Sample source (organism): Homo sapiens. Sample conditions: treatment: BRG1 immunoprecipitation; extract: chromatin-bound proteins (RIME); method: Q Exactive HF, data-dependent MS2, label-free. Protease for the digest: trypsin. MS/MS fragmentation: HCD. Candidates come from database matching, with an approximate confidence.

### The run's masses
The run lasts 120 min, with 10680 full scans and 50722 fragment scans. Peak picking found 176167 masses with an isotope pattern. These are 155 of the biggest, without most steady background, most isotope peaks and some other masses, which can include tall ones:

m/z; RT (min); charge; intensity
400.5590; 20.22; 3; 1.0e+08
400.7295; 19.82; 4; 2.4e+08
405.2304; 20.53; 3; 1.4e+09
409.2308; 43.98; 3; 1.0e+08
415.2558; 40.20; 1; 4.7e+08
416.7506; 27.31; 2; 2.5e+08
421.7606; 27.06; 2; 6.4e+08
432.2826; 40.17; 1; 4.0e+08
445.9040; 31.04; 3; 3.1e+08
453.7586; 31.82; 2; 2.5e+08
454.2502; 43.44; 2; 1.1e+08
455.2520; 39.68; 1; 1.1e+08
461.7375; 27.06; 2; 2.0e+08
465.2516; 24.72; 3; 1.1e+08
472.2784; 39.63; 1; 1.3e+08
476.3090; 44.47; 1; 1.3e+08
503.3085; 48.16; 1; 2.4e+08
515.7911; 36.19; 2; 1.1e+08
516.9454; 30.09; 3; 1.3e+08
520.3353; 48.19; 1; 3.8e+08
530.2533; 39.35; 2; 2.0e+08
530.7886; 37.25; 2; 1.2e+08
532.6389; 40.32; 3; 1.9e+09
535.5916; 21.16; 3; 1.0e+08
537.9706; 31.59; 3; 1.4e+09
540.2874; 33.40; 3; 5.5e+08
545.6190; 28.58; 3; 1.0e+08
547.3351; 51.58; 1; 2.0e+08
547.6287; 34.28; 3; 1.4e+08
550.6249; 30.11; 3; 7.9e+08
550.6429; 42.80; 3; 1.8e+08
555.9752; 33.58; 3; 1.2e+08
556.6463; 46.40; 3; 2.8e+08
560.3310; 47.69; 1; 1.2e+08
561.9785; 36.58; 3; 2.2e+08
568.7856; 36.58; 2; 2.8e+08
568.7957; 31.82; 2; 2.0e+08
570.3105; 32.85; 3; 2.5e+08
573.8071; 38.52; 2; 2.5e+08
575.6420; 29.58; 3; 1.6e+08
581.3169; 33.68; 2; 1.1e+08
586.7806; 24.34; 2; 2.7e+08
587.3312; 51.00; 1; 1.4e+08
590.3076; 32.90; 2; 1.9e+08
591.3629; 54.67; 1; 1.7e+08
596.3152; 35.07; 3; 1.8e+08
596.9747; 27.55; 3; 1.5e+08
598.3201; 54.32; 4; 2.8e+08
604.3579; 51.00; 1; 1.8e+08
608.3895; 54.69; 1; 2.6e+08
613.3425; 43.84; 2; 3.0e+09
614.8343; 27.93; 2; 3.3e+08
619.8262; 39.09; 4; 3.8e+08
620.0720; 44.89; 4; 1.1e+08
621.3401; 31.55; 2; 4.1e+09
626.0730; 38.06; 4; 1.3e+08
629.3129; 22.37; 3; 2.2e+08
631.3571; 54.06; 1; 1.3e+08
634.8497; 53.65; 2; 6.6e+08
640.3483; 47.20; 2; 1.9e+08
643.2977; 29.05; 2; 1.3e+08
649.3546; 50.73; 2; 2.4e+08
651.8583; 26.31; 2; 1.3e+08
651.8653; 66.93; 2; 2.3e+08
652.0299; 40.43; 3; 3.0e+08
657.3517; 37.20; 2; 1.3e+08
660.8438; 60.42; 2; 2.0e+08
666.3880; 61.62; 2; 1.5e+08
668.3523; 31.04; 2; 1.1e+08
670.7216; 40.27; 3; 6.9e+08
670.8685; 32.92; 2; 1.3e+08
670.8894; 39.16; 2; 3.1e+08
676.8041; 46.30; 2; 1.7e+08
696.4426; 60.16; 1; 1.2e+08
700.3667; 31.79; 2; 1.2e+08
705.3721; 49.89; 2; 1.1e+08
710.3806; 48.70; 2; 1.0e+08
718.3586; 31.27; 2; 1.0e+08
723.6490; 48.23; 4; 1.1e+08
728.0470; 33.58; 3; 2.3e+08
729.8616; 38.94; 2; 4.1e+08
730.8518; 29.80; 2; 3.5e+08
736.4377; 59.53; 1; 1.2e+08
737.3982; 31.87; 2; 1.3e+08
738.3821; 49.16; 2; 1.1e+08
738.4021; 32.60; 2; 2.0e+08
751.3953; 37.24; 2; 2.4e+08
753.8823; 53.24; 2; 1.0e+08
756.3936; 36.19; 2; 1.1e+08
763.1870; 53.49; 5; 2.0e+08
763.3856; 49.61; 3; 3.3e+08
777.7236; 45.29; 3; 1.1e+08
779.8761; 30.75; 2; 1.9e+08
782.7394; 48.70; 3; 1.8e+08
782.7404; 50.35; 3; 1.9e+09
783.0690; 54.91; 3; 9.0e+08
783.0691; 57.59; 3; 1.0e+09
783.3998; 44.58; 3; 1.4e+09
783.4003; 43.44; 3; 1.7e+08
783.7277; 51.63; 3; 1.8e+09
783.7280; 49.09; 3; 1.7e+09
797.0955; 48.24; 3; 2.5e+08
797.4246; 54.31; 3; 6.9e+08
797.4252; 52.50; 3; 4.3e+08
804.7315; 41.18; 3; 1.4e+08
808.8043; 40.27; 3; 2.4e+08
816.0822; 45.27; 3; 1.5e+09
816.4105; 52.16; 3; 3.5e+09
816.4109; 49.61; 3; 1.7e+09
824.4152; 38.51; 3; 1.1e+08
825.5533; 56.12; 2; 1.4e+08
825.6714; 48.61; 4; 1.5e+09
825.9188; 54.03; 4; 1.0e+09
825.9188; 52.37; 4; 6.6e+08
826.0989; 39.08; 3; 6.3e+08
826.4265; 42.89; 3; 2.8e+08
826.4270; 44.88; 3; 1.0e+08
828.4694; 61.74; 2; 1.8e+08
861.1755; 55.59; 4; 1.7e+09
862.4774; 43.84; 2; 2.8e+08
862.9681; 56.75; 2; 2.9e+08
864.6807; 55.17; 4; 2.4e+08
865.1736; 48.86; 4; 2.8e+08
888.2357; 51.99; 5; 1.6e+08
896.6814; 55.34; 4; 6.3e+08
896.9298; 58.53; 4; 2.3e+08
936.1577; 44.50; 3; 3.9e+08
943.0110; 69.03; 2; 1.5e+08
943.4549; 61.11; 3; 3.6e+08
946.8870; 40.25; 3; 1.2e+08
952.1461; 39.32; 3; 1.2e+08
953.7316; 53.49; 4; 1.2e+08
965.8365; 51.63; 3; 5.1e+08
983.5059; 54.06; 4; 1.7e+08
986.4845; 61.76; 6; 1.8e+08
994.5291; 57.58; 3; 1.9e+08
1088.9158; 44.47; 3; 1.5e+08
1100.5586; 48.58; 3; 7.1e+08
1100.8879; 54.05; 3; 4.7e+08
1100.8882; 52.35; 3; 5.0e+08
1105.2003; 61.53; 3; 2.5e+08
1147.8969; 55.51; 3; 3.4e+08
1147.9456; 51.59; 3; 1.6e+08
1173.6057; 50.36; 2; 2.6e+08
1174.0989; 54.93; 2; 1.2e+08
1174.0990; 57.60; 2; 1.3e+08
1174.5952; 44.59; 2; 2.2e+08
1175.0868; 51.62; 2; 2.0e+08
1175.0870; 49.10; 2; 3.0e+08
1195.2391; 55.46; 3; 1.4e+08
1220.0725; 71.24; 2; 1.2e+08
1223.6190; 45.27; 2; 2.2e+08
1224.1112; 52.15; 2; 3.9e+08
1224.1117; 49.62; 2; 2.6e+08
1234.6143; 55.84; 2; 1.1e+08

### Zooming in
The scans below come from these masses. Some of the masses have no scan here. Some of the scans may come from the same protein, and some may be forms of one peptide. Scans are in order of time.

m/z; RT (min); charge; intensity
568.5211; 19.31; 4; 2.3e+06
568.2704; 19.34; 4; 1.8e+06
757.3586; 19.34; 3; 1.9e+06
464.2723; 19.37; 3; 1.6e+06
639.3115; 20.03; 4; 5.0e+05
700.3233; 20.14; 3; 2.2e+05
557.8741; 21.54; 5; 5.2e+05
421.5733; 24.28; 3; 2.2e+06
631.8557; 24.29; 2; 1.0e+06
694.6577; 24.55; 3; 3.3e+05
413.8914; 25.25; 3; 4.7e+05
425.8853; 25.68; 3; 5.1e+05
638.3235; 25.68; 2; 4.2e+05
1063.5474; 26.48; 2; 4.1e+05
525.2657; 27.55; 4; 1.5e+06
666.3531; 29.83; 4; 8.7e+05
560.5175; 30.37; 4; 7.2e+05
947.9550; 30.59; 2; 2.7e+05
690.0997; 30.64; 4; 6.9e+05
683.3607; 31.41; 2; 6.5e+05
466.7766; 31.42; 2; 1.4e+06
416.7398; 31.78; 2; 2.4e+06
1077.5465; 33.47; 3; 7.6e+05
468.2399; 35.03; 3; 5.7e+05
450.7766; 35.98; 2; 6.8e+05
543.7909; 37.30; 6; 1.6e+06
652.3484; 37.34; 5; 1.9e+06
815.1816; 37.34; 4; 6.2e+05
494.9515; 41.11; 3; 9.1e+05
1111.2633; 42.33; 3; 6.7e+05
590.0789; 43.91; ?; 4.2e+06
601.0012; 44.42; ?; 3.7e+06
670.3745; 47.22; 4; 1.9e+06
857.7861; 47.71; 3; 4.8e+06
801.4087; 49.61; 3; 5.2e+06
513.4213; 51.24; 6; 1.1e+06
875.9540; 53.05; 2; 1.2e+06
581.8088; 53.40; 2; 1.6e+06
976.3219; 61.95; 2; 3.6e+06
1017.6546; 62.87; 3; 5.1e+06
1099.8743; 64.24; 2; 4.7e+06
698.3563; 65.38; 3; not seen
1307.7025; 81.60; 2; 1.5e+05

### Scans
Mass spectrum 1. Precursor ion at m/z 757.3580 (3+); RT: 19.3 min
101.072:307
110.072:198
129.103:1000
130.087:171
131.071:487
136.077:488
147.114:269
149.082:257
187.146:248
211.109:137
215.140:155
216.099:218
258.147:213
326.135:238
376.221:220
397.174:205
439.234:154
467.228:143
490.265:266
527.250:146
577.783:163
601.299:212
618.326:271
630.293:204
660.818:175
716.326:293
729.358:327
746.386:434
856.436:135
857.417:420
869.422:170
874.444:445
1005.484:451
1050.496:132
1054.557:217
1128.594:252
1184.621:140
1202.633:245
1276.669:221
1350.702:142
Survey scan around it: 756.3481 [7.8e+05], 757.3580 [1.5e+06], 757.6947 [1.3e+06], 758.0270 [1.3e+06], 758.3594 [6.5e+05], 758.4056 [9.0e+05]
Peptide call: ITDHYKEYSQMQQQNTQK
Estimated confidence: confident
Fragment matches: 101.072 = immonium Q, 110.072 = immonium H, 129.103 = y1-18, 130.087 = y1-17, 136.077 = immonium Y, 147.114 = y1, 187.146 = a2, 215.140 = b2, 216.099 = internal-SQ, 258.147 = y2-17, 376.221 = y3, 439.234 = a4, 467.228 = b4, 490.265 = y4, 601.299 = y5-17, 618.326 = y5, 630.293 = b5, 729.358 = y6-17, 746.386 = y6, 856.436 = y7-18, 857.417 = y7-17, 869.422 = b7-18, 874.444 = y7, 1005.484 = y8, 1050.496 = b8

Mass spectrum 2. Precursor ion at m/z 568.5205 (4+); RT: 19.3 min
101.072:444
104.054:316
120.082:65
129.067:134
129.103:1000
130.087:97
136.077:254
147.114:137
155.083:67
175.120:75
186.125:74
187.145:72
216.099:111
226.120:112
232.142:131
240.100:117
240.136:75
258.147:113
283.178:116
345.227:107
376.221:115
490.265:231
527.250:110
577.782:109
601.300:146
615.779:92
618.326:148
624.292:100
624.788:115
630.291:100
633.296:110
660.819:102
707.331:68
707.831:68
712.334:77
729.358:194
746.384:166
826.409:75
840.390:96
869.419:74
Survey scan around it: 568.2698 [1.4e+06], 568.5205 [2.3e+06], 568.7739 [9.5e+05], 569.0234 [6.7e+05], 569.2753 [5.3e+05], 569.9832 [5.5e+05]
Peptide call: ITDHYKEYSQMQQQNTQK picked at isotope +1
Estimated confidence: probable
Fragment matches: 101.072 = immonium Q, 104.054 = immonium M, 129.103 = y1-18, 130.087 = y1-17, 136.077 = immonium Y, 147.114 = y1, 187.145 = a2, 216.099 = internal-SQ, 258.147 = y2-17, 376.221 = y3, 490.265 = y4, 601.300 = y5-17, 618.326 = y5, 624.292 = b10-18^2+, 624.788 = b10-17^2+, 630.291 = b5, 633.296 = b10^2+, 729.358 = y6-17, 746.384 = y6, 869.419 = b7-18

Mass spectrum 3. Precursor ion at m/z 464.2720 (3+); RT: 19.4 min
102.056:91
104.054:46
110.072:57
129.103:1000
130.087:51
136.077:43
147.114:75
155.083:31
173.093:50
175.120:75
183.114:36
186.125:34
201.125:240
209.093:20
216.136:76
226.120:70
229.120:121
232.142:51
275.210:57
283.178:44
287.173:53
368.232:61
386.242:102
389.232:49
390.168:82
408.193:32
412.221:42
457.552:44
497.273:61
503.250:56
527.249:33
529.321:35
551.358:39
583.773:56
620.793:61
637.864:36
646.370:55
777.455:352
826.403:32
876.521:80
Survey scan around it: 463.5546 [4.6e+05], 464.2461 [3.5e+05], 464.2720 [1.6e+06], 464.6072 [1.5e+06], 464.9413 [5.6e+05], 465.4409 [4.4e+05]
Peptide call: VEASKVPEYIKK
Estimated confidence: confident
Fragment matches: 102.056 = immonium E, 129.103 = y1-18, 130.087 = y1-17, 136.077 = immonium Y, 147.114 = y1, 201.125 = a2, 229.120 = b2, 275.210 = y2, 287.173 = internal-ASK, 386.242 = internal-ASKV, 389.232 = y6^2+, 390.168 = internal-PEY, 497.273 = b5-18, 503.250 = internal-PEYI, 551.358 = y4, 646.370 = y11^2+, 777.455 = y6, 876.521 = y7

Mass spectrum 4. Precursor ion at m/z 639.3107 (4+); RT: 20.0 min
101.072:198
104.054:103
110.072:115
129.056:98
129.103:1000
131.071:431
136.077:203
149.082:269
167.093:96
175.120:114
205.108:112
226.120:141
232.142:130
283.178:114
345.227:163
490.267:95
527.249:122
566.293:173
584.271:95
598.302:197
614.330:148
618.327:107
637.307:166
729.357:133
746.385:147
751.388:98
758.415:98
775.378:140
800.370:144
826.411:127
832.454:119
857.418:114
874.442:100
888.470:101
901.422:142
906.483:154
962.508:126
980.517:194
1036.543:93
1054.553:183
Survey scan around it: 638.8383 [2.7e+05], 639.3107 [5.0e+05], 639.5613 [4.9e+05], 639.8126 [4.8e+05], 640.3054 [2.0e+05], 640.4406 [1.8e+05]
Relative to scan 1, this peptide measures about 284.16 Da heavier. Recurring here: that scan's y4, y5, y6 and y7. Shifted by that mass: that scan's b4 to 751.388 (b6 here).
Peptide call: QRITDHYKEYSQMQQQNTQK
Estimated confidence: probable
Fragment matches: 101.072 = a1, 104.054 = immonium M, 110.072 = immonium H, 129.103 = y1-18, 136.077 = immonium Y, 490.267 = y4, 614.330 = b5, 618.327 = y5, 729.357 = y6-17, 746.385 = y6, 751.388 = b6, 775.378 = b12^2+, 857.418 = y7-17, 874.442 = y7

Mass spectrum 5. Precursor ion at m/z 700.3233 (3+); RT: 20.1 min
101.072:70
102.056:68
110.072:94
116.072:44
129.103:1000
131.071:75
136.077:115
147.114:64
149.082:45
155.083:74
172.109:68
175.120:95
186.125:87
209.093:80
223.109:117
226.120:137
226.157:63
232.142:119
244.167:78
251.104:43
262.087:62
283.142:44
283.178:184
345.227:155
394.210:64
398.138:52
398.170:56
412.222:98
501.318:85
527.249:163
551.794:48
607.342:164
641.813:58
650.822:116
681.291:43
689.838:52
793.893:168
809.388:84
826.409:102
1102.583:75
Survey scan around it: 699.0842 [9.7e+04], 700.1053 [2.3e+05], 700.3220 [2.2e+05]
Peptide call: SYM[Oxidation]NPGDQSPADSNKTLEK picked at isotope +1
Estimated confidence: probable
Fragment matches: 101.072 = immonium Q, 102.056 = immonium E, 129.103 = y1-18, 136.077 = immonium Y, 147.114 = y1, 223.109 = a2, 251.104 = b2, 398.138 = b3, 551.794 = y10^2+, 650.822 = y12-17^2+, 793.893 = y15^2+, 1102.583 = y10

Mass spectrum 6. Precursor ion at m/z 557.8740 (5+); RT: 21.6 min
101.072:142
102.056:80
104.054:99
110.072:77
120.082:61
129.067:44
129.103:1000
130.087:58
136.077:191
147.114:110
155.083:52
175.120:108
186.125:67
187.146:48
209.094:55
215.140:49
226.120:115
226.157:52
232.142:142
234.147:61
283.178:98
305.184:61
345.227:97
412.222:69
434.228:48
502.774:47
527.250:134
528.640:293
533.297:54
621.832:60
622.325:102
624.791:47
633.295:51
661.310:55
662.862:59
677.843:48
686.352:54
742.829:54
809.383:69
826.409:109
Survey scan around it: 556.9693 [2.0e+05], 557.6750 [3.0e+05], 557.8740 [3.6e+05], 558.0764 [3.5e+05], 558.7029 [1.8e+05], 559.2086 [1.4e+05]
Peptide call: ITDHYKEYSQMQQQNTQKVEASK picked at isotope +1
Estimated confidence: likely
Fragment matches: 101.072 = immonium Q, 102.056 = immonium E, 104.054 = immonium M, 110.072 = immonium H, 129.103 = y1-18, 130.087 = y1-17, 136.077 = immonium Y, 147.114 = y1, 187.146 = a2, 215.140 = b2, 234.147 = y2, 305.184 = y3, 434.228 = y4, 502.774 = y9^2+, 533.297 = y5, 621.832 = y11-18^2+, 622.325 = y11-17^2+, 633.295 = b10^2+, 686.352 = y12-17^2+

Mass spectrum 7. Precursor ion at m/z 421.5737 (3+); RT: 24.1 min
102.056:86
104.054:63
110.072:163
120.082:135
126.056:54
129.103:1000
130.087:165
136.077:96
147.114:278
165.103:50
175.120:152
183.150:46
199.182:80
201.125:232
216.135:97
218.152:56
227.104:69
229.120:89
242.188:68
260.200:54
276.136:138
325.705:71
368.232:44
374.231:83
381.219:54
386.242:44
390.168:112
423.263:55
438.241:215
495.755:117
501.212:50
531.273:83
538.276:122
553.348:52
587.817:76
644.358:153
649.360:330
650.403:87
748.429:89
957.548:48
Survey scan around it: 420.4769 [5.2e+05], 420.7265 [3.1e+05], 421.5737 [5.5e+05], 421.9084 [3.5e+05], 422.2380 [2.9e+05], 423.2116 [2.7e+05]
Against scan 3, this peptide measures about 128.09 Da lighter. Recurring here: that scan's b2 and y1. Shifted by that mass: scan 3's y4 to 423.263 (y3 here), y6 to 649.360 (y5 here), y7 to 748.429 (y6 here).
Peptide call: VEASKVPEYIK
Estimated confidence: confident
Fragment matches: 102.056 = immonium E, 129.103 = y1-18, 130.087 = y1-17, 136.077 = immonium Y, 147.114 = y1, 201.125 = a2, 229.120 = b2, 242.188 = y2-18, 260.200 = y2, 386.242 = internal-ASKV, 390.168 = internal-PEY, 423.263 = y3, 649.360 = y5, 748.429 = y6

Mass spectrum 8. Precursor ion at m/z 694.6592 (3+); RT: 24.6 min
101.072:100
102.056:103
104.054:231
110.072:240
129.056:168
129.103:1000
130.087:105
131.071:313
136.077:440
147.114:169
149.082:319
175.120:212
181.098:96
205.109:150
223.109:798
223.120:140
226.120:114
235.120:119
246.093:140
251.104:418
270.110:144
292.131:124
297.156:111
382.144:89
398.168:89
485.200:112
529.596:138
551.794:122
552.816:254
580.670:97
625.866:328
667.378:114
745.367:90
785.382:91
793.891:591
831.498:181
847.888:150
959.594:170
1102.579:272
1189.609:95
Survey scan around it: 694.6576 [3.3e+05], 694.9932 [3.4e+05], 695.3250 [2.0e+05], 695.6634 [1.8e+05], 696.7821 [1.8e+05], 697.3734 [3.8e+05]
Peptide call: SYMNPGDQSPADSNKTLEK
Estimated confidence: probable
Fragment matches: 101.072 = immonium Q, 102.056 = immonium E, 104.054 = immonium M, 129.103 = y1-18, 130.087 = y1-17, 136.077 = immonium Y, 147.114 = y1, 223.109 = a2, 246.093 = internal-MN, 251.104 = b2, 270.110 = internal-PGD, 382.144 = b3, 398.168 = internal-PGDQ, 485.200 = internal-PGDQS, 551.794 = y10^2+, 745.367 = y14^2+, 785.382 = y15-17^2+, 793.891 = y15^2+, 1102.579 = y10, 1189.609 = y11

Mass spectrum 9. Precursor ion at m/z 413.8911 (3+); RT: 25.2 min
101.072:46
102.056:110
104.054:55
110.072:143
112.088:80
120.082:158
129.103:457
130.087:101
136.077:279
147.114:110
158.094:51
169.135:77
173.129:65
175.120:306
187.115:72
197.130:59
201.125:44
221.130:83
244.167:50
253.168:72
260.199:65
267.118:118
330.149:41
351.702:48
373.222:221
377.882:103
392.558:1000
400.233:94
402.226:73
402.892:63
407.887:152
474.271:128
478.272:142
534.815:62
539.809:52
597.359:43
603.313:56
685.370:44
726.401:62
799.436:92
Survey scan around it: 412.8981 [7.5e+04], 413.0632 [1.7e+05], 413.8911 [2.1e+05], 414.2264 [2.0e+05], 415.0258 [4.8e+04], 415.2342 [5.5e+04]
Peptide call: TVMNSKTHPPK
Estimated confidence: likely
Fragment matches: 104.054 = immonium M, 110.072 = immonium H, 129.103 = y1-18, 130.087 = y1-17, 147.114 = y1, 173.129 = a2, 201.125 = b2, 244.167 = y2, 407.887 = parent-18^3+, 478.272 = y4

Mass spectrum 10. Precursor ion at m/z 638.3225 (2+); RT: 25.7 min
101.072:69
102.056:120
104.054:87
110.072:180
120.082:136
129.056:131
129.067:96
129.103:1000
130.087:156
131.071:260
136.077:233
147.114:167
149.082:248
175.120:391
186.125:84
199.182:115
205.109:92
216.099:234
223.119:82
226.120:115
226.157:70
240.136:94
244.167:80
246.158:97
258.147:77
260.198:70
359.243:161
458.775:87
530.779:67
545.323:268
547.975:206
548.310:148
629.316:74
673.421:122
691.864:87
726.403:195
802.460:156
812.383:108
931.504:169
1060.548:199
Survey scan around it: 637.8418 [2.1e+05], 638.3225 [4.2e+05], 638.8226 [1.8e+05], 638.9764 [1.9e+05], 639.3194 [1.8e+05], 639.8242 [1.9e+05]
Peptide call: TNEEEKWLAR
Estimated confidence: confident
Fragment matches: 102.056 = immonium E, 175.120 = y1, 216.099 = b2, 246.158 = y2, 359.243 = y3, 530.779 = y8^2+, 545.323 = y4, 629.316 = parent-18^2+, 673.421 = y5, 802.460 = y6, 931.504 = y7, 1060.548 = y8

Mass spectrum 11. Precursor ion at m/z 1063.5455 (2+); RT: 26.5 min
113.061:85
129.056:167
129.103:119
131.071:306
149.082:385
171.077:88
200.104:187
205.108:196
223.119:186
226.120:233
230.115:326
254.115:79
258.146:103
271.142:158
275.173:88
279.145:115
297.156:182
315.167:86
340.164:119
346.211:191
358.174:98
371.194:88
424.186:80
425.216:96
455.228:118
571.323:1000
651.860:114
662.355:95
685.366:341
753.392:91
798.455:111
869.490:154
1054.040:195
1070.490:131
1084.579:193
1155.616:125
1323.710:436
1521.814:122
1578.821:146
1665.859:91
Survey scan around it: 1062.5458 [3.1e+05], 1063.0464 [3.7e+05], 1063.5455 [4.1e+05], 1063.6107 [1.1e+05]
Peptide call: unknown
Seems to contain ions of: QAASTSGPTPAASQALNPQAQK, charge 2, m/z 1062.54; its peaks: 200.104 = b2, 271.142 = b3, 275.173 = y2, 346.211 = y3, 358.174 = b4, 571.323 = y5, 685.366 = y6, 869.490 = y8, 1084.579 = y10, 1155.616 = y11, 1323.710 = y13, 1578.821 = y16, 1665.859 = y17

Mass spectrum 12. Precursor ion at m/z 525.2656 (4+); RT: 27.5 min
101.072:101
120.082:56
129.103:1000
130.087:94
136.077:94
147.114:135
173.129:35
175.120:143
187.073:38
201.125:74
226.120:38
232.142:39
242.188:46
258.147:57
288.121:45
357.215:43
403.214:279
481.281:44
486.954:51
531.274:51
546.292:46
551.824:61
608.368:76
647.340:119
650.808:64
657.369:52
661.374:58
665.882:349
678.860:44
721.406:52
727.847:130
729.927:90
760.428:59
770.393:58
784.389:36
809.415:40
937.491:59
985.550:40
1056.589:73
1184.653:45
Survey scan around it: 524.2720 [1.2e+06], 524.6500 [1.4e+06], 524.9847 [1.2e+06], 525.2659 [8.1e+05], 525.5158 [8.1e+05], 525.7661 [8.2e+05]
Peptide call: ISPEERRS[Phospho]PPAPGLQPMR
Estimated confidence: likely
Other possibilities: IS[Phospho]PEERRSPPAPGLQPMR [unlikely]
Fragment matches (best match): 101.072 = immonium Q, 173.129 = a2, 175.120 = y1, 201.125 = b2, 226.120 = internal-APG, 403.214 = y3, 531.274 = y4, 650.808 = b11^2+, 678.860 = b13-98^2+, 727.847 = b13^2+, 784.389 = b14^2+, 937.491 = b8-98

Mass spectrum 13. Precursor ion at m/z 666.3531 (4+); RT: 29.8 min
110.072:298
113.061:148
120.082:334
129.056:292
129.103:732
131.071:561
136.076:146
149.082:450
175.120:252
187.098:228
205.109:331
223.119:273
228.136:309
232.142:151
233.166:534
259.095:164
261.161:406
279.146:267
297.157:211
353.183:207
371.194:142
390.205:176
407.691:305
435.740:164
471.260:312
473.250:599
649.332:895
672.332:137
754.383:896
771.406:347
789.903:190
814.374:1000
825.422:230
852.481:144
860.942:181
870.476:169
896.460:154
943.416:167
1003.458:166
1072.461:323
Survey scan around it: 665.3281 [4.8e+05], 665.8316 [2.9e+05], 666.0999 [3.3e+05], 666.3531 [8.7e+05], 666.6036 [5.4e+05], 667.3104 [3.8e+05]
Peptide call: AGAADKSAVVAAAAPASVADDTPPPERR picked at isotope +1
Estimated confidence: probable
Fragment matches: 175.120 = y1, 435.740 = b10^2+, 471.260 = b11^2+, 672.332 = b8, 754.383 = y14^2+, 771.406 = b9, 789.903 = y15^2+, 825.422 = y16^2+, 852.481 = y7, 860.942 = y17^2+, 870.476 = b10, 896.460 = y18^2+

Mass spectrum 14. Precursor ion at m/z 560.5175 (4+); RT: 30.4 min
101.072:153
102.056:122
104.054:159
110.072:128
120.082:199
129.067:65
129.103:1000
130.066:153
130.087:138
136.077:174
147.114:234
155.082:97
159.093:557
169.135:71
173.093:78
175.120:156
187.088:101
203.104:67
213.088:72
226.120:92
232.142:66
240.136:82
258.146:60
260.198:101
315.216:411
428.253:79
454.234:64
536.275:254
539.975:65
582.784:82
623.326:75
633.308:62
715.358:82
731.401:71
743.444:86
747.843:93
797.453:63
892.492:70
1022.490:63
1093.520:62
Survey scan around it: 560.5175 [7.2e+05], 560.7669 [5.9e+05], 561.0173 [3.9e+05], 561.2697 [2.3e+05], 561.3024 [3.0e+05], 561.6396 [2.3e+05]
Peptide call: KLGEMWNN[Deamidated]TAADDKQPYEK
Estimated confidence: possible
Other possibilities: KLGEMWN[Deamidated]NTAADDKQPYEK [possible]
Fragment matches (best match): 101.072 = immonium Q, 102.056 = immonium E, 104.054 = immonium M, 129.103 = y1-18, 130.087 = y1-17, 136.077 = immonium Y, 147.114 = y1, 159.093 = immonium W, 258.146 = y2-18, 428.253 = b4, 454.234 = y7^2+, 536.275 = y4, 582.784 = y10^2+, 633.308 = y11^2+, 747.843 = y13^2+, 1022.490 = y8, 1093.520 = y9

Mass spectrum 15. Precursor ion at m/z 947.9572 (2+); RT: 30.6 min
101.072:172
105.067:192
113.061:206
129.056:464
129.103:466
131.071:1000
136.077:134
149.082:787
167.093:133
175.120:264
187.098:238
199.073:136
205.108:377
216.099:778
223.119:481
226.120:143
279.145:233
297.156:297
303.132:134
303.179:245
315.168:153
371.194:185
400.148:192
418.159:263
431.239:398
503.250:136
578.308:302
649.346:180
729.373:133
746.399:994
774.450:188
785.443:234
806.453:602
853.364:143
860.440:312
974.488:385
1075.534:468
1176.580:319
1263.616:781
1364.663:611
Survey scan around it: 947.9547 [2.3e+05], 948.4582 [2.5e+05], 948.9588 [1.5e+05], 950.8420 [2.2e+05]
Peptide call: SQSDLTSTTNNPAFQQR
Estimated confidence: confident
Fragment matches: 101.072 = immonium Q, 175.120 = y1, 199.073 = b2-17, 216.099 = b2, 303.132 = b3, 303.179 = y2, 400.148 = b4-18, 418.159 = b4, 431.239 = y3, 578.308 = y4, 649.346 = y5, 729.373 = y6-17, 746.399 = y6, 860.440 = y7, 974.488 = y8, 1075.534 = y9, 1176.580 = y10, 1263.616 = y11, 1364.663 = y12

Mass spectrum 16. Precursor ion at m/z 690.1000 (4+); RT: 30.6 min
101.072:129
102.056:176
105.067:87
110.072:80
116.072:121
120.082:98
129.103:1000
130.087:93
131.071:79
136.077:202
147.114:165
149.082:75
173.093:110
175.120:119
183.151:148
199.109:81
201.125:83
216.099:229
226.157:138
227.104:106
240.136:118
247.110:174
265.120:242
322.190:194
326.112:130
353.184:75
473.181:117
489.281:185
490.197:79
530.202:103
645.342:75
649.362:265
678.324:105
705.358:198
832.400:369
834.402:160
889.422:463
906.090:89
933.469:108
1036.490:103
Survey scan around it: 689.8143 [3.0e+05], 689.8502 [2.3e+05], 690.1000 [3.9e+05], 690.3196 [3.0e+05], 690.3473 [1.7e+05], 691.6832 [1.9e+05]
Peptide call: EYSQMQQQNTQKVEASKVPEYIK picked at isotope +1
Estimated confidence: possible
Fragment matches: 101.072 = immonium Q, 102.056 = a1, 129.103 = y1-18, 130.087 = y1-17, 136.077 = immonium Y, 147.114 = y1, 265.120 = a2, 490.197 = b4-18, 649.362 = y5

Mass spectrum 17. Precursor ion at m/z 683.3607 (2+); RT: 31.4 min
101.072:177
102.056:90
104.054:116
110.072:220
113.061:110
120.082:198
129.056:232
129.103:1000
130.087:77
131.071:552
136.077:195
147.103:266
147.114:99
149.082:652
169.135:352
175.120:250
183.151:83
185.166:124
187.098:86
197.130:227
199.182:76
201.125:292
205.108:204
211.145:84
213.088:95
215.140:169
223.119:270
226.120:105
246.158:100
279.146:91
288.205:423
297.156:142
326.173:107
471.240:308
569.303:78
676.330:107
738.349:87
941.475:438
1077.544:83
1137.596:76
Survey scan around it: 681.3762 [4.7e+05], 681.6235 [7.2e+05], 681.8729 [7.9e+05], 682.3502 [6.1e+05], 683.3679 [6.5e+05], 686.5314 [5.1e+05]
Peptide call: DIPVPLSHSTN[Deamidated]GK
Estimated confidence: unlikely
Fragment matches: 110.072 = immonium H, 129.103 = y1-18, 130.087 = y1-17, 147.114 = y1, 201.125 = a2, 326.173 = b3, 471.240 = y9^2+, 569.303 = y11^2+, 941.475 = y9, 1137.596 = y11

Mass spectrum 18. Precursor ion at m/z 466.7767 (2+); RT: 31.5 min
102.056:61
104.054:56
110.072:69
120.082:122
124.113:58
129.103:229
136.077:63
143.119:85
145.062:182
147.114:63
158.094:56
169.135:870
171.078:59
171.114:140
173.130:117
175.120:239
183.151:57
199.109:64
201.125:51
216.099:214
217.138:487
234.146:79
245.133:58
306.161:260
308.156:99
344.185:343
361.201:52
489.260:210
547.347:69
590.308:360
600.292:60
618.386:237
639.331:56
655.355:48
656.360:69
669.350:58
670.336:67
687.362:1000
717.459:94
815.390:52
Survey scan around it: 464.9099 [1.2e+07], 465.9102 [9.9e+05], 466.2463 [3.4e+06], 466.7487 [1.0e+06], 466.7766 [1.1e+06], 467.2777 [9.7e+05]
Peptide call: SGAVASLLSK
Estimated confidence: probable
Fragment matches: 129.103 = y1-18, 145.062 = b2, 147.114 = y1, 216.099 = b3, 234.146 = y2, 547.347 = y5, 618.386 = y6, 717.459 = y7

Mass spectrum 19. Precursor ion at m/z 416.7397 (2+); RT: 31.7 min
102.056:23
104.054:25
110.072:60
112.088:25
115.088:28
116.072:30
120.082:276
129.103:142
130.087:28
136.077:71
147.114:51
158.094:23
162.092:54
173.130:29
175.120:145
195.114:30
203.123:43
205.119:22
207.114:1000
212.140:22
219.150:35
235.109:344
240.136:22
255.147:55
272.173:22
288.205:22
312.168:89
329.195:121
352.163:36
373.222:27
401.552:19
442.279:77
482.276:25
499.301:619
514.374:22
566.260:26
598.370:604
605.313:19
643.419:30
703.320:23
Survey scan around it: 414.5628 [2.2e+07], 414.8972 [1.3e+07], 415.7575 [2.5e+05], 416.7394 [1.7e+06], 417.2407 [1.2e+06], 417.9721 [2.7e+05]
Peptide call: SFVGLGPR
Estimated confidence: confident
Fragment matches: 112.088 = immonium R-17, 120.082 = immonium F, 158.094 = y1-17, 175.120 = y1, 207.114 = a2, 235.109 = b2, 255.147 = y2-17, 272.173 = y2, 312.168 = y3-17, 329.195 = y3, 373.222 = y7^2+, 442.279 = y4, 482.276 = y5-17, 499.301 = y5, 598.370 = y6

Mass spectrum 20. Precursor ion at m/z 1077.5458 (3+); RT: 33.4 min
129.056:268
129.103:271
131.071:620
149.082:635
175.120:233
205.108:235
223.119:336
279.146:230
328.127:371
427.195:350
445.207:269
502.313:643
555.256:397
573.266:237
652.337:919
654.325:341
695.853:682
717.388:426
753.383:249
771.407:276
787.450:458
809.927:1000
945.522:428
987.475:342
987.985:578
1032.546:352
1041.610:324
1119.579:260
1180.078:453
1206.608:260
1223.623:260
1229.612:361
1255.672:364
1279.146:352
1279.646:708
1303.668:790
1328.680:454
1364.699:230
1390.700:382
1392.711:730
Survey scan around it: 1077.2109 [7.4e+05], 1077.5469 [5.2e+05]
Peptide call: SGGGSVGAVVVKQEPLEEDSPSSSSAGLDKAQR picked at isotope +2
Estimated confidence: probable
Fragment matches: 175.120 = y1, 328.127 = b5-18, 427.195 = b6-18, 445.207 = b6, 502.313 = y4, 555.256 = b8-18, 573.266 = b8, 652.337 = y13^2+, 654.325 = b9-18, 695.853 = y14^2+, 771.407 = b10, 787.450 = y7, 945.522 = y9, 987.475 = y19^2+, 987.985 = y19^2+ iso1, 1032.546 = y10, 1119.579 = y11, 1180.078 = y22^2+, 1206.608 = y12, 1229.612 = y23^2+, 1255.672 = b14, 1279.146 = y24^2+, 1279.646 = y24^2+ iso1, 1303.668 = y13, 1328.680 = y25^2+, 1390.700 = y14, 1392.711 = y27^2+

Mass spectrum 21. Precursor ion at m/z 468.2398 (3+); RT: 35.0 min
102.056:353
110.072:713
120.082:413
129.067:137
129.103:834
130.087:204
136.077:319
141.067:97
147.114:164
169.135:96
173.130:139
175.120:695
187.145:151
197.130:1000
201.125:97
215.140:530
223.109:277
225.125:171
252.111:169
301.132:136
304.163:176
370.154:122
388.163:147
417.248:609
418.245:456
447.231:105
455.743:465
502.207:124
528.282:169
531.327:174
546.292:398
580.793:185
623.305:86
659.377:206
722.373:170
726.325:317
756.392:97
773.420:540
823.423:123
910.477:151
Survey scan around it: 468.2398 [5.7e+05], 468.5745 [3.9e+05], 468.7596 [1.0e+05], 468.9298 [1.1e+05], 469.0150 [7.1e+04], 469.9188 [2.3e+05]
Peptide call: ELSYHNLELER
Estimated confidence: confident
Fragment matches: 102.056 = a1, 110.072 = immonium H, 136.077 = immonium Y, 173.130 = internal-LS-28, 175.120 = y1, 201.125 = internal-LS, 215.140 = a2, 225.125 = b2-18, 252.111 = internal-HN, 301.132 = internal-YH, 304.163 = y2, 370.154 = internal-SYH-18, 388.163 = internal-SYH, 417.248 = y3, 447.231 = y7-17^2+, 455.743 = y7^2+, 502.207 = internal-SYHN, 528.282 = y4-18, 546.292 = y4, 580.793 = y9^2+, 659.377 = y5, 726.325 = b6-18, 756.392 = y6-17, 773.420 = y6, 910.477 = y7

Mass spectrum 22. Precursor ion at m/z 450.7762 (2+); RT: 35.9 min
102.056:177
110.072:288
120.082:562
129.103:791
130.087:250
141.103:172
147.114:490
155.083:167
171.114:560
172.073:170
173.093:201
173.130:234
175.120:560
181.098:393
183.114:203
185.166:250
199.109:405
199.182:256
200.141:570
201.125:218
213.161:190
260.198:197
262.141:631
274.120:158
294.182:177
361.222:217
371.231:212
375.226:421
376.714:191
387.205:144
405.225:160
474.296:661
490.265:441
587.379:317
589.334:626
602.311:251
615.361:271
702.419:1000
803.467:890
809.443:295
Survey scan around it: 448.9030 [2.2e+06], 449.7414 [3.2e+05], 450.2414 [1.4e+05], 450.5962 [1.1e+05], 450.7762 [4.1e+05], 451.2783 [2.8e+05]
Peptide call: EALIVIDK
Estimated confidence: confident
Fragment matches: 102.056 = a1, 129.103 = y1-18, 130.087 = y1-17, 147.114 = y1, 173.093 = a2, 262.141 = y2, 375.226 = y3, 474.296 = y4, 587.379 = y5

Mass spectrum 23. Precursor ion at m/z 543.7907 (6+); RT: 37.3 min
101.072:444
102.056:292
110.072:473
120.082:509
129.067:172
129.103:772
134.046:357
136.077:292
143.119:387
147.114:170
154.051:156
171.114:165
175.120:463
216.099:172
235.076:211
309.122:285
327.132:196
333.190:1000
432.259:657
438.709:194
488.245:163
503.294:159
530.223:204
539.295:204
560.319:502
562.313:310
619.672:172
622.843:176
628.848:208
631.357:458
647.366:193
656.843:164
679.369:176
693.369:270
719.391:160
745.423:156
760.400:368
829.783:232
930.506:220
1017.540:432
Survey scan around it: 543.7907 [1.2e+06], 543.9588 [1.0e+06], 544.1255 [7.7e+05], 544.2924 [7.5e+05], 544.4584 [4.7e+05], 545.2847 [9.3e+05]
Peptide call: QSQEGAGLPSHHGRPAGLLPHLSGLEAGAVSAR
Estimated confidence: probable
Fragment matches: 101.072 = a1, 102.056 = immonium E, 110.072 = immonium H, 129.067 = internal-GA, 143.119 = internal-GL-28, 171.114 = internal-GL, 175.120 = y1, 216.099 = b2, 327.132 = b3-17, 333.190 = y3, 432.259 = y4, 503.294 = y5, 530.223 = b5, 560.319 = y6, 631.357 = y7, 760.400 = y8, 829.783 = y25^3+, 930.506 = y10, 1017.540 = y11

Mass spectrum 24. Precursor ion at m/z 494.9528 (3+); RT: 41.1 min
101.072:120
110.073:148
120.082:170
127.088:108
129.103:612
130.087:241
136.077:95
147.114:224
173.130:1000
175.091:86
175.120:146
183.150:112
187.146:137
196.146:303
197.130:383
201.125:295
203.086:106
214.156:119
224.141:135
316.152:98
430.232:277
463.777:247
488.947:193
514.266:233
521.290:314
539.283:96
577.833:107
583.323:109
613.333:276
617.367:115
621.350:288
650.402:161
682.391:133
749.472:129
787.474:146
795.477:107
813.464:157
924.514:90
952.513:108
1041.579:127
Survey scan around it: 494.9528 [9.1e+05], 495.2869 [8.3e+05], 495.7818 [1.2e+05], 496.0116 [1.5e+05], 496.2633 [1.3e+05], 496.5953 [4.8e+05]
Peptide call: QLSLDINRLPGEK
Estimated confidence: confident
Fragment matches: 101.072 = a1, 129.103 = y1-18, 130.087 = y1-17, 147.114 = y1, 214.156 = a2, 224.141 = b2-18, 316.152 = y3-17, 430.232 = y4, 463.777 = y8^2+, 488.947 = parent-18^3+, 521.290 = y9^2+, 539.283 = b5-18, 577.833 = y10^2+, 621.350 = y11^2+, 682.391 = y6-17, 813.464 = y7, 1041.579 = y9

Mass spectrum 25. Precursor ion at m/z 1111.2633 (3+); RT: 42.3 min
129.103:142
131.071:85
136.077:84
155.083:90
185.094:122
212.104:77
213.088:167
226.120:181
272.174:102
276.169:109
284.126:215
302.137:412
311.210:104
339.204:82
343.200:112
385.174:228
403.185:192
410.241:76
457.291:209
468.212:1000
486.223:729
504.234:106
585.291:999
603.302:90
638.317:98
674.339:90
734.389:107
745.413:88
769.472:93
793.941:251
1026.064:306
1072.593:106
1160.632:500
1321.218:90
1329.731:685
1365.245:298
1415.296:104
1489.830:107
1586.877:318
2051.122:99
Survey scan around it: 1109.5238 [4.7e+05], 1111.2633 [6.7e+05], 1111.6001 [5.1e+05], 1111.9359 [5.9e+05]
Peptide call: [Acetyl]-STATTVAPAGIPATPGPVNPPPPEVSNPSKPGRK
Estimated confidence: probable
Fragment matches: 129.103 = y1-18, 155.083 = internal-PG, 185.094 = internal-PS, 212.104 = internal-NP, 213.088 = b2-18, 226.120 = internal-PAG, 284.126 = b3-18, 302.137 = b3, 339.204 = internal-VAPA, 385.174 = b4-18, 403.185 = b4, 410.241 = internal-PSKP, 457.291 = y4, 486.223 = b5-18, 504.234 = b5, 585.291 = b6-18, 603.302 = b6, 674.339 = b7, 745.413 = y14^2+, 769.472 = y7, 793.941 = y15^2+, 1026.064 = y20^2+, 1160.632 = y23^2+, 1321.218 = y27-17^2+, 1329.731 = y27^2+, 1365.245 = y28^2+, 1489.830 = y14, 1586.877 = y15, 2051.122 = y20

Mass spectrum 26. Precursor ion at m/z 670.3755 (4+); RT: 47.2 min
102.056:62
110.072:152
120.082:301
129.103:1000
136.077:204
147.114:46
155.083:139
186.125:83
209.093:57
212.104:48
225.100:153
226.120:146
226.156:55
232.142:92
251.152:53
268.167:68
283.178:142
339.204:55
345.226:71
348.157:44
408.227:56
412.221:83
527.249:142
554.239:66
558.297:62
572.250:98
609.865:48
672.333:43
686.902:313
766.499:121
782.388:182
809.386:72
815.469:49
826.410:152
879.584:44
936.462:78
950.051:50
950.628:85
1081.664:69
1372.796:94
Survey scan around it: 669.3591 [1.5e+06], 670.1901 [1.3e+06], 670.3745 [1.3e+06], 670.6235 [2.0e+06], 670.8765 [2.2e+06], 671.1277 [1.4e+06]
Peptide call: SHPYSPLPGLASVPGHMALPRPGVIK
Estimated confidence: probable
Fragment matches: 110.072 = immonium H, 129.103 = y1-18, 136.077 = immonium Y, 147.114 = y1, 225.100 = b2, 268.167 = internal-LPG, 339.204 = internal-PGLA, 348.157 = internal-PYS, 554.239 = b5-18, 558.297 = internal-PYSPL, 572.250 = b5, 609.865 = y11^2+, 686.902 = y13^2+, 766.499 = y7, 782.388 = b7, 815.469 = y16^2+, 879.584 = y8, 936.462 = b9, 950.628 = y9, 1081.664 = y10, 1372.796 = y13

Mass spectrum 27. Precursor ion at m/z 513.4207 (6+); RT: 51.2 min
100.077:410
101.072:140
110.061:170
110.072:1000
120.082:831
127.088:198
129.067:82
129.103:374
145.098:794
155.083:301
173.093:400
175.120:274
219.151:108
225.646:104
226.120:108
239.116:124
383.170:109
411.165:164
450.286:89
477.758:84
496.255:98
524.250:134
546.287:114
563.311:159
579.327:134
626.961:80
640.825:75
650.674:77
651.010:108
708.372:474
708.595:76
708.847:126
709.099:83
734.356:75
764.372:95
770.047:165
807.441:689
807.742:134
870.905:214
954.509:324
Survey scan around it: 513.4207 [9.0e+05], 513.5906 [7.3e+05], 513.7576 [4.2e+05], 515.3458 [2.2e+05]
Peptide call: ATAGDTHLGGEDFDNRLVNHFVEEFKR picked at isotope +1
Estimated confidence: likely
Other possibilities: ATAGDTHLGGEDFDNRLVN[Deamidated]HFVEEFKR [unlikely]; ATAGDTHLGGEDFDN[Deamidated]RLVNHFVEEFKR [unlikely]
Fragment matches (best match): 101.072 = internal-AG-28, 110.072 = immonium H, 120.082 = immonium F, 129.067 = internal-AG, 145.098 = a2, 155.083 = b2-18, 173.093 = b2, 175.120 = y1, 225.646 = y3^2+, 226.120 = b3-18, 239.116 = internal-TH, 411.165 = internal-GDTH, 450.286 = y3, 477.758 = y7^2+, 546.287 = y8^2+, 563.311 = y13^3+, 579.327 = y4, 650.674 = y15^3+, 651.010 = y15^3+ iso1, 708.372 = y5, 770.047 = y19^3+, 807.441 = y6, 807.742 = y20^3+, 954.509 = y7

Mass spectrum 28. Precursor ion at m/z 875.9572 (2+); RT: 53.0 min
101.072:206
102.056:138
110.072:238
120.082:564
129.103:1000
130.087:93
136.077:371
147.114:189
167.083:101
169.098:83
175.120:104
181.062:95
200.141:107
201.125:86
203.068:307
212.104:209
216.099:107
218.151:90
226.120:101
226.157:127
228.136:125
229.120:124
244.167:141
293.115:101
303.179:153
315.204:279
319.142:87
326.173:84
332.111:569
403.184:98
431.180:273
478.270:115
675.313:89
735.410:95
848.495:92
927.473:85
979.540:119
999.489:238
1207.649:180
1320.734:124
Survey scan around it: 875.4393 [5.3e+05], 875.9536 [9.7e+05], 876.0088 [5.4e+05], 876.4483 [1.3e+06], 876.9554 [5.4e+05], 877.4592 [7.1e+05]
Peptide call: SDEVIDLMIKEYPAK
Estimated confidence: confident
Fragment matches: 102.056 = immonium E, 129.103 = y1-18, 130.087 = y1-17, 136.077 = immonium Y, 147.114 = y1, 200.141 = y2-18, 201.125 = y2-17, 203.068 = b2, 218.151 = y2, 315.204 = y3, 332.111 = b3, 403.184 = a4, 431.180 = b4, 478.270 = y4, 735.410 = y6, 848.495 = y7, 979.540 = y8, 1207.649 = y10, 1320.734 = y11

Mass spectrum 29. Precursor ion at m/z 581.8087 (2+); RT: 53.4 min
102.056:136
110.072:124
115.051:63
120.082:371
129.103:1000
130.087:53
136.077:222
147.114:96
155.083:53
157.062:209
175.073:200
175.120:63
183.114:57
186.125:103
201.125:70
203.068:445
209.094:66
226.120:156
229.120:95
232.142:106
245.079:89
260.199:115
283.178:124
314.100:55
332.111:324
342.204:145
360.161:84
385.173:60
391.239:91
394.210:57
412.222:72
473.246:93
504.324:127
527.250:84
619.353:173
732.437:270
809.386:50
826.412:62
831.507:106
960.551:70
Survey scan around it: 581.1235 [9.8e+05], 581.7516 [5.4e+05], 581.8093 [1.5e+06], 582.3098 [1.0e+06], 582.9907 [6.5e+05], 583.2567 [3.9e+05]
Compared with scan 28, the neutral mass is about 588.30 Da lighter. Shared peaks include scan 28's b2, b3 and y1. Moved by the same mass: scan 28's y7 to 260.199 (y2 here), y8 to 391.239 (y3 here), y10 to 619.353 (y5 here), y11 to 732.437 (y6 here).
Peptide call: SDEVIDLMIK
Estimated confidence: confident
Fragment matches: 102.056 = immonium E, 129.103 = y1-18, 130.087 = y1-17, 147.114 = y1, 175.073 = a2, 203.068 = b2, 260.199 = y2, 314.100 = b3-18, 332.111 = b3, 342.204 = internal-EVI, 360.161 = internal-DLM, 391.239 = y3, 473.246 = internal-IDLM, 504.324 = y4, 619.353 = y5, 732.437 = y6, 831.507 = y7, 960.551 = y8

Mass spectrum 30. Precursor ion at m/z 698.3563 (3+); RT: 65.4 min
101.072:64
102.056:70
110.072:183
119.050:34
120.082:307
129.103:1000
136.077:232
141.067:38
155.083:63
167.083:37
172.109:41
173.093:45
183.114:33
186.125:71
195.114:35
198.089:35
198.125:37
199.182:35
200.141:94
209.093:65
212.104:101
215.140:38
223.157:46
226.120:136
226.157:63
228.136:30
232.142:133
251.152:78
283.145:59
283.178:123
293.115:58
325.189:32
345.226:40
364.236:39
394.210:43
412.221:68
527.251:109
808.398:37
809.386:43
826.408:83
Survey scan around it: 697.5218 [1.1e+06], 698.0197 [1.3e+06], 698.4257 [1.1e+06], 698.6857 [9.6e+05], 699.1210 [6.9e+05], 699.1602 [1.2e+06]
Peptide call: GAAGNRAPGPRGSYLGGYSAGR picked at isotope +1
Estimated confidence: unlikely
Other possibilities: PGAPAGSARSGQEEAPRSPGGR picked at isotope +1 [unlikely]
Fragment matches (best match): 101.072 = a2, 136.077 = immonium Y, 172.109 = a3, 232.142 = y2

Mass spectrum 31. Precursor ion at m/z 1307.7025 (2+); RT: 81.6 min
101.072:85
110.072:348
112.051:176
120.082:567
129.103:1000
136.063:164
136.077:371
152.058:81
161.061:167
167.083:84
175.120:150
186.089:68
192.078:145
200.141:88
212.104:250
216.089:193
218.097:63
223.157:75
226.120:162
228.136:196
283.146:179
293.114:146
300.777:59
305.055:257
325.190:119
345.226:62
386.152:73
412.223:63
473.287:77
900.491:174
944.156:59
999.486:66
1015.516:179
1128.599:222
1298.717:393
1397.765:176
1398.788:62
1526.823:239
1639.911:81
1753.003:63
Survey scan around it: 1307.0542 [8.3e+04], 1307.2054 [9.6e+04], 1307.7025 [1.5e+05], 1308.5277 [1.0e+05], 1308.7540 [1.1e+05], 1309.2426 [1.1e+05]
Peptide call: SMGGAVSAAELLEVGILDEQAVQGLR picked at isotope +1
Estimated confidence: probable
Fragment matches: 101.072 = immonium Q, 175.120 = y1, 186.089 = internal-GGA, 228.136 = internal-GAV, 345.226 = y3, 386.152 = b5-18, 473.287 = y4, 900.491 = y8, 1015.516 = y9, 1128.599 = y10, 1298.717 = y12, 1397.765 = y13, 1526.823 = y14, 1639.911 = y15, 1753.003 = y16

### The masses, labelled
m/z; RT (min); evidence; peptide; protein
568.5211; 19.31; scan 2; ITDHYKEYSQMQQQNTQK picked at isotope +1; PHF10
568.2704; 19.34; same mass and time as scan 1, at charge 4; ITDHYKEYSQMQQQNTQK; PHF10
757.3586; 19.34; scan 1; ITDHYKEYSQMQQQNTQK; PHF10
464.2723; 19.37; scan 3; VEASKVPEYIKK; PHF10
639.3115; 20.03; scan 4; QRITDHYKEYSQMQQQNTQK; PHF10
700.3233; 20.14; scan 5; SYM[Oxidation]NPGDQSPADSNKTLEK picked at isotope +1; TFAP2C
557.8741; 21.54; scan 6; ITDHYKEYSQMQQQNTQKVEASK picked at isotope +1 (uncertain); PHF10, if the peptide is right
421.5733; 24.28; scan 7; VEASKVPEYIK; PHF10
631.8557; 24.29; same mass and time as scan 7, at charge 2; VEASKVPEYIK; PHF10
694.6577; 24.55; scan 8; SYMNPGDQSPADSNKTLEK; TFAP2C
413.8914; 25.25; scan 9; TVMNSKTHPPK (uncertain); DNMT1, if the peptide is right
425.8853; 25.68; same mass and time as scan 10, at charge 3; TNEEEKWLAR; GSE1
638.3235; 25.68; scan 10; TNEEEKWLAR; GSE1
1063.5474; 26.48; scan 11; unknown; -
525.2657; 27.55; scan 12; ISPEERRS[Phospho]PPAPGLQPMR (uncertain); FOSL2, if the peptide is right
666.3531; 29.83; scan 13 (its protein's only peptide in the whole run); AGAADKSAVVAAAAPASVADDTPPPERR picked at isotope +1; CXXC5 (rests on one peptide)
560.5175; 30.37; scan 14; KLGEMWNN[Deamidated]TAADDKQPYEK (site uncertain); HMGB1
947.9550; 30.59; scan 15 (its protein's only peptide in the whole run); SQSDLTSTTNNPAFQQR; KAT6B (rests on one peptide)
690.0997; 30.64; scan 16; EYSQMQQQNTQKVEASKVPEYIK picked at isotope +1 (uncertain); PHF10, if the peptide is right
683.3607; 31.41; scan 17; DIPVPLSHSTN[Deamidated]GK (only a guess); GSE1, if the peptide is right
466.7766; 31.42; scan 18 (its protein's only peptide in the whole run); SGAVASLLSK; CXXC5 (rests on one peptide)
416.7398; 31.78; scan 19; SFVGLGPR; NFIC
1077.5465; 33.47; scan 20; SGGGSVGAVVVKQEPLEEDSPSSSSAGLDKAQR picked at isotope +2; FOSL2
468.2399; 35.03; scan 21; ELSYHNLELER; GREB1 (or a close relative)
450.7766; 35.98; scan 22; EALIVIDK; TFAP2C
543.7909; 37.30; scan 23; QSQEGAGLPSHHGRPAGLLPHLSGLEAGAVSAR; TFAP2C
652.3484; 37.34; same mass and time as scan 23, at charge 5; QSQEGAGLPSHHGRPAGLLPHLSGLEAGAVSAR; TFAP2C
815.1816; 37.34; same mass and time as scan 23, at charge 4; QSQEGAGLPSHHGRPAGLLPHLSGLEAGAVSAR; TFAP2C
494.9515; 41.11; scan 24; QLSLDINRLPGEK; BRD3
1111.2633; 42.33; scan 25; [Acetyl]-STATTVAPAGIPATPGPVNPPPPEVSNPSKPGRK; BRD3
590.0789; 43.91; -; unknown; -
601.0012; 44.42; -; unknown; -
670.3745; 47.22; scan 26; SHPYSPLPGLASVPGHMALPRPGVIK; FOSL2
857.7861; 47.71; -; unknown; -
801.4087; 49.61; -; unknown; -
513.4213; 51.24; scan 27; ATAGDTHLGGEDFDNRLVNHFVEEFKR picked at isotope +1 (modification uncertain); HSPA1A
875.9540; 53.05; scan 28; SDEVIDLMIKEYPAK; PHF10
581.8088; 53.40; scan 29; SDEVIDLMIK; PHF10
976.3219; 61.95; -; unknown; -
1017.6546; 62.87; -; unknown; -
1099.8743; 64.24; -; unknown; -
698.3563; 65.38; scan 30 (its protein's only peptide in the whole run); GAAGNRAPGPRGSYLGGYSAGR picked at isotope +1 (only a guess); RBM47, if the peptide is right (rests on one peptide)
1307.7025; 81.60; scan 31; SMGGAVSAAELLEVGILDEQAVQGLR picked at isotope +1; EPPK1

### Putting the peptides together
- Scans 1, 2, 3, 4, 7, 28 and 29: 6 peptides of PHD finger protein 10 (PHF10, Q8WUB8). These scans cover residues 143-157 and 171-202 of its 498 residues. Scans 6 and 16 may belong here too.
- Scans 5, 8, 22 and 23: 3 peptides of Transcription factor AP-2 gamma (TFAP2C, Q92754). These scans cover residues 107-139 and 418-444 of its 450 residues.
- Scans 13 and 18: 2 peptides of CXXC-type zinc finger protein 5 (CXXC5, Q7LFL8). These scans cover residues 32-59 and 138-147 of its 322 residues.
- Scans 20 and 26: 2 peptides of Fos-related antigen 2 (FOSL2, P15408). These scans cover residues 79-104 and 211-243 of its 326 residues. Scan 12 may belong here too.
- Scans 24 and 25: 2 peptides of Bromodomain-containing protein 3 (BRD3, Q15059). These scans cover residues 2-35 and 579-591 of its 726 residues.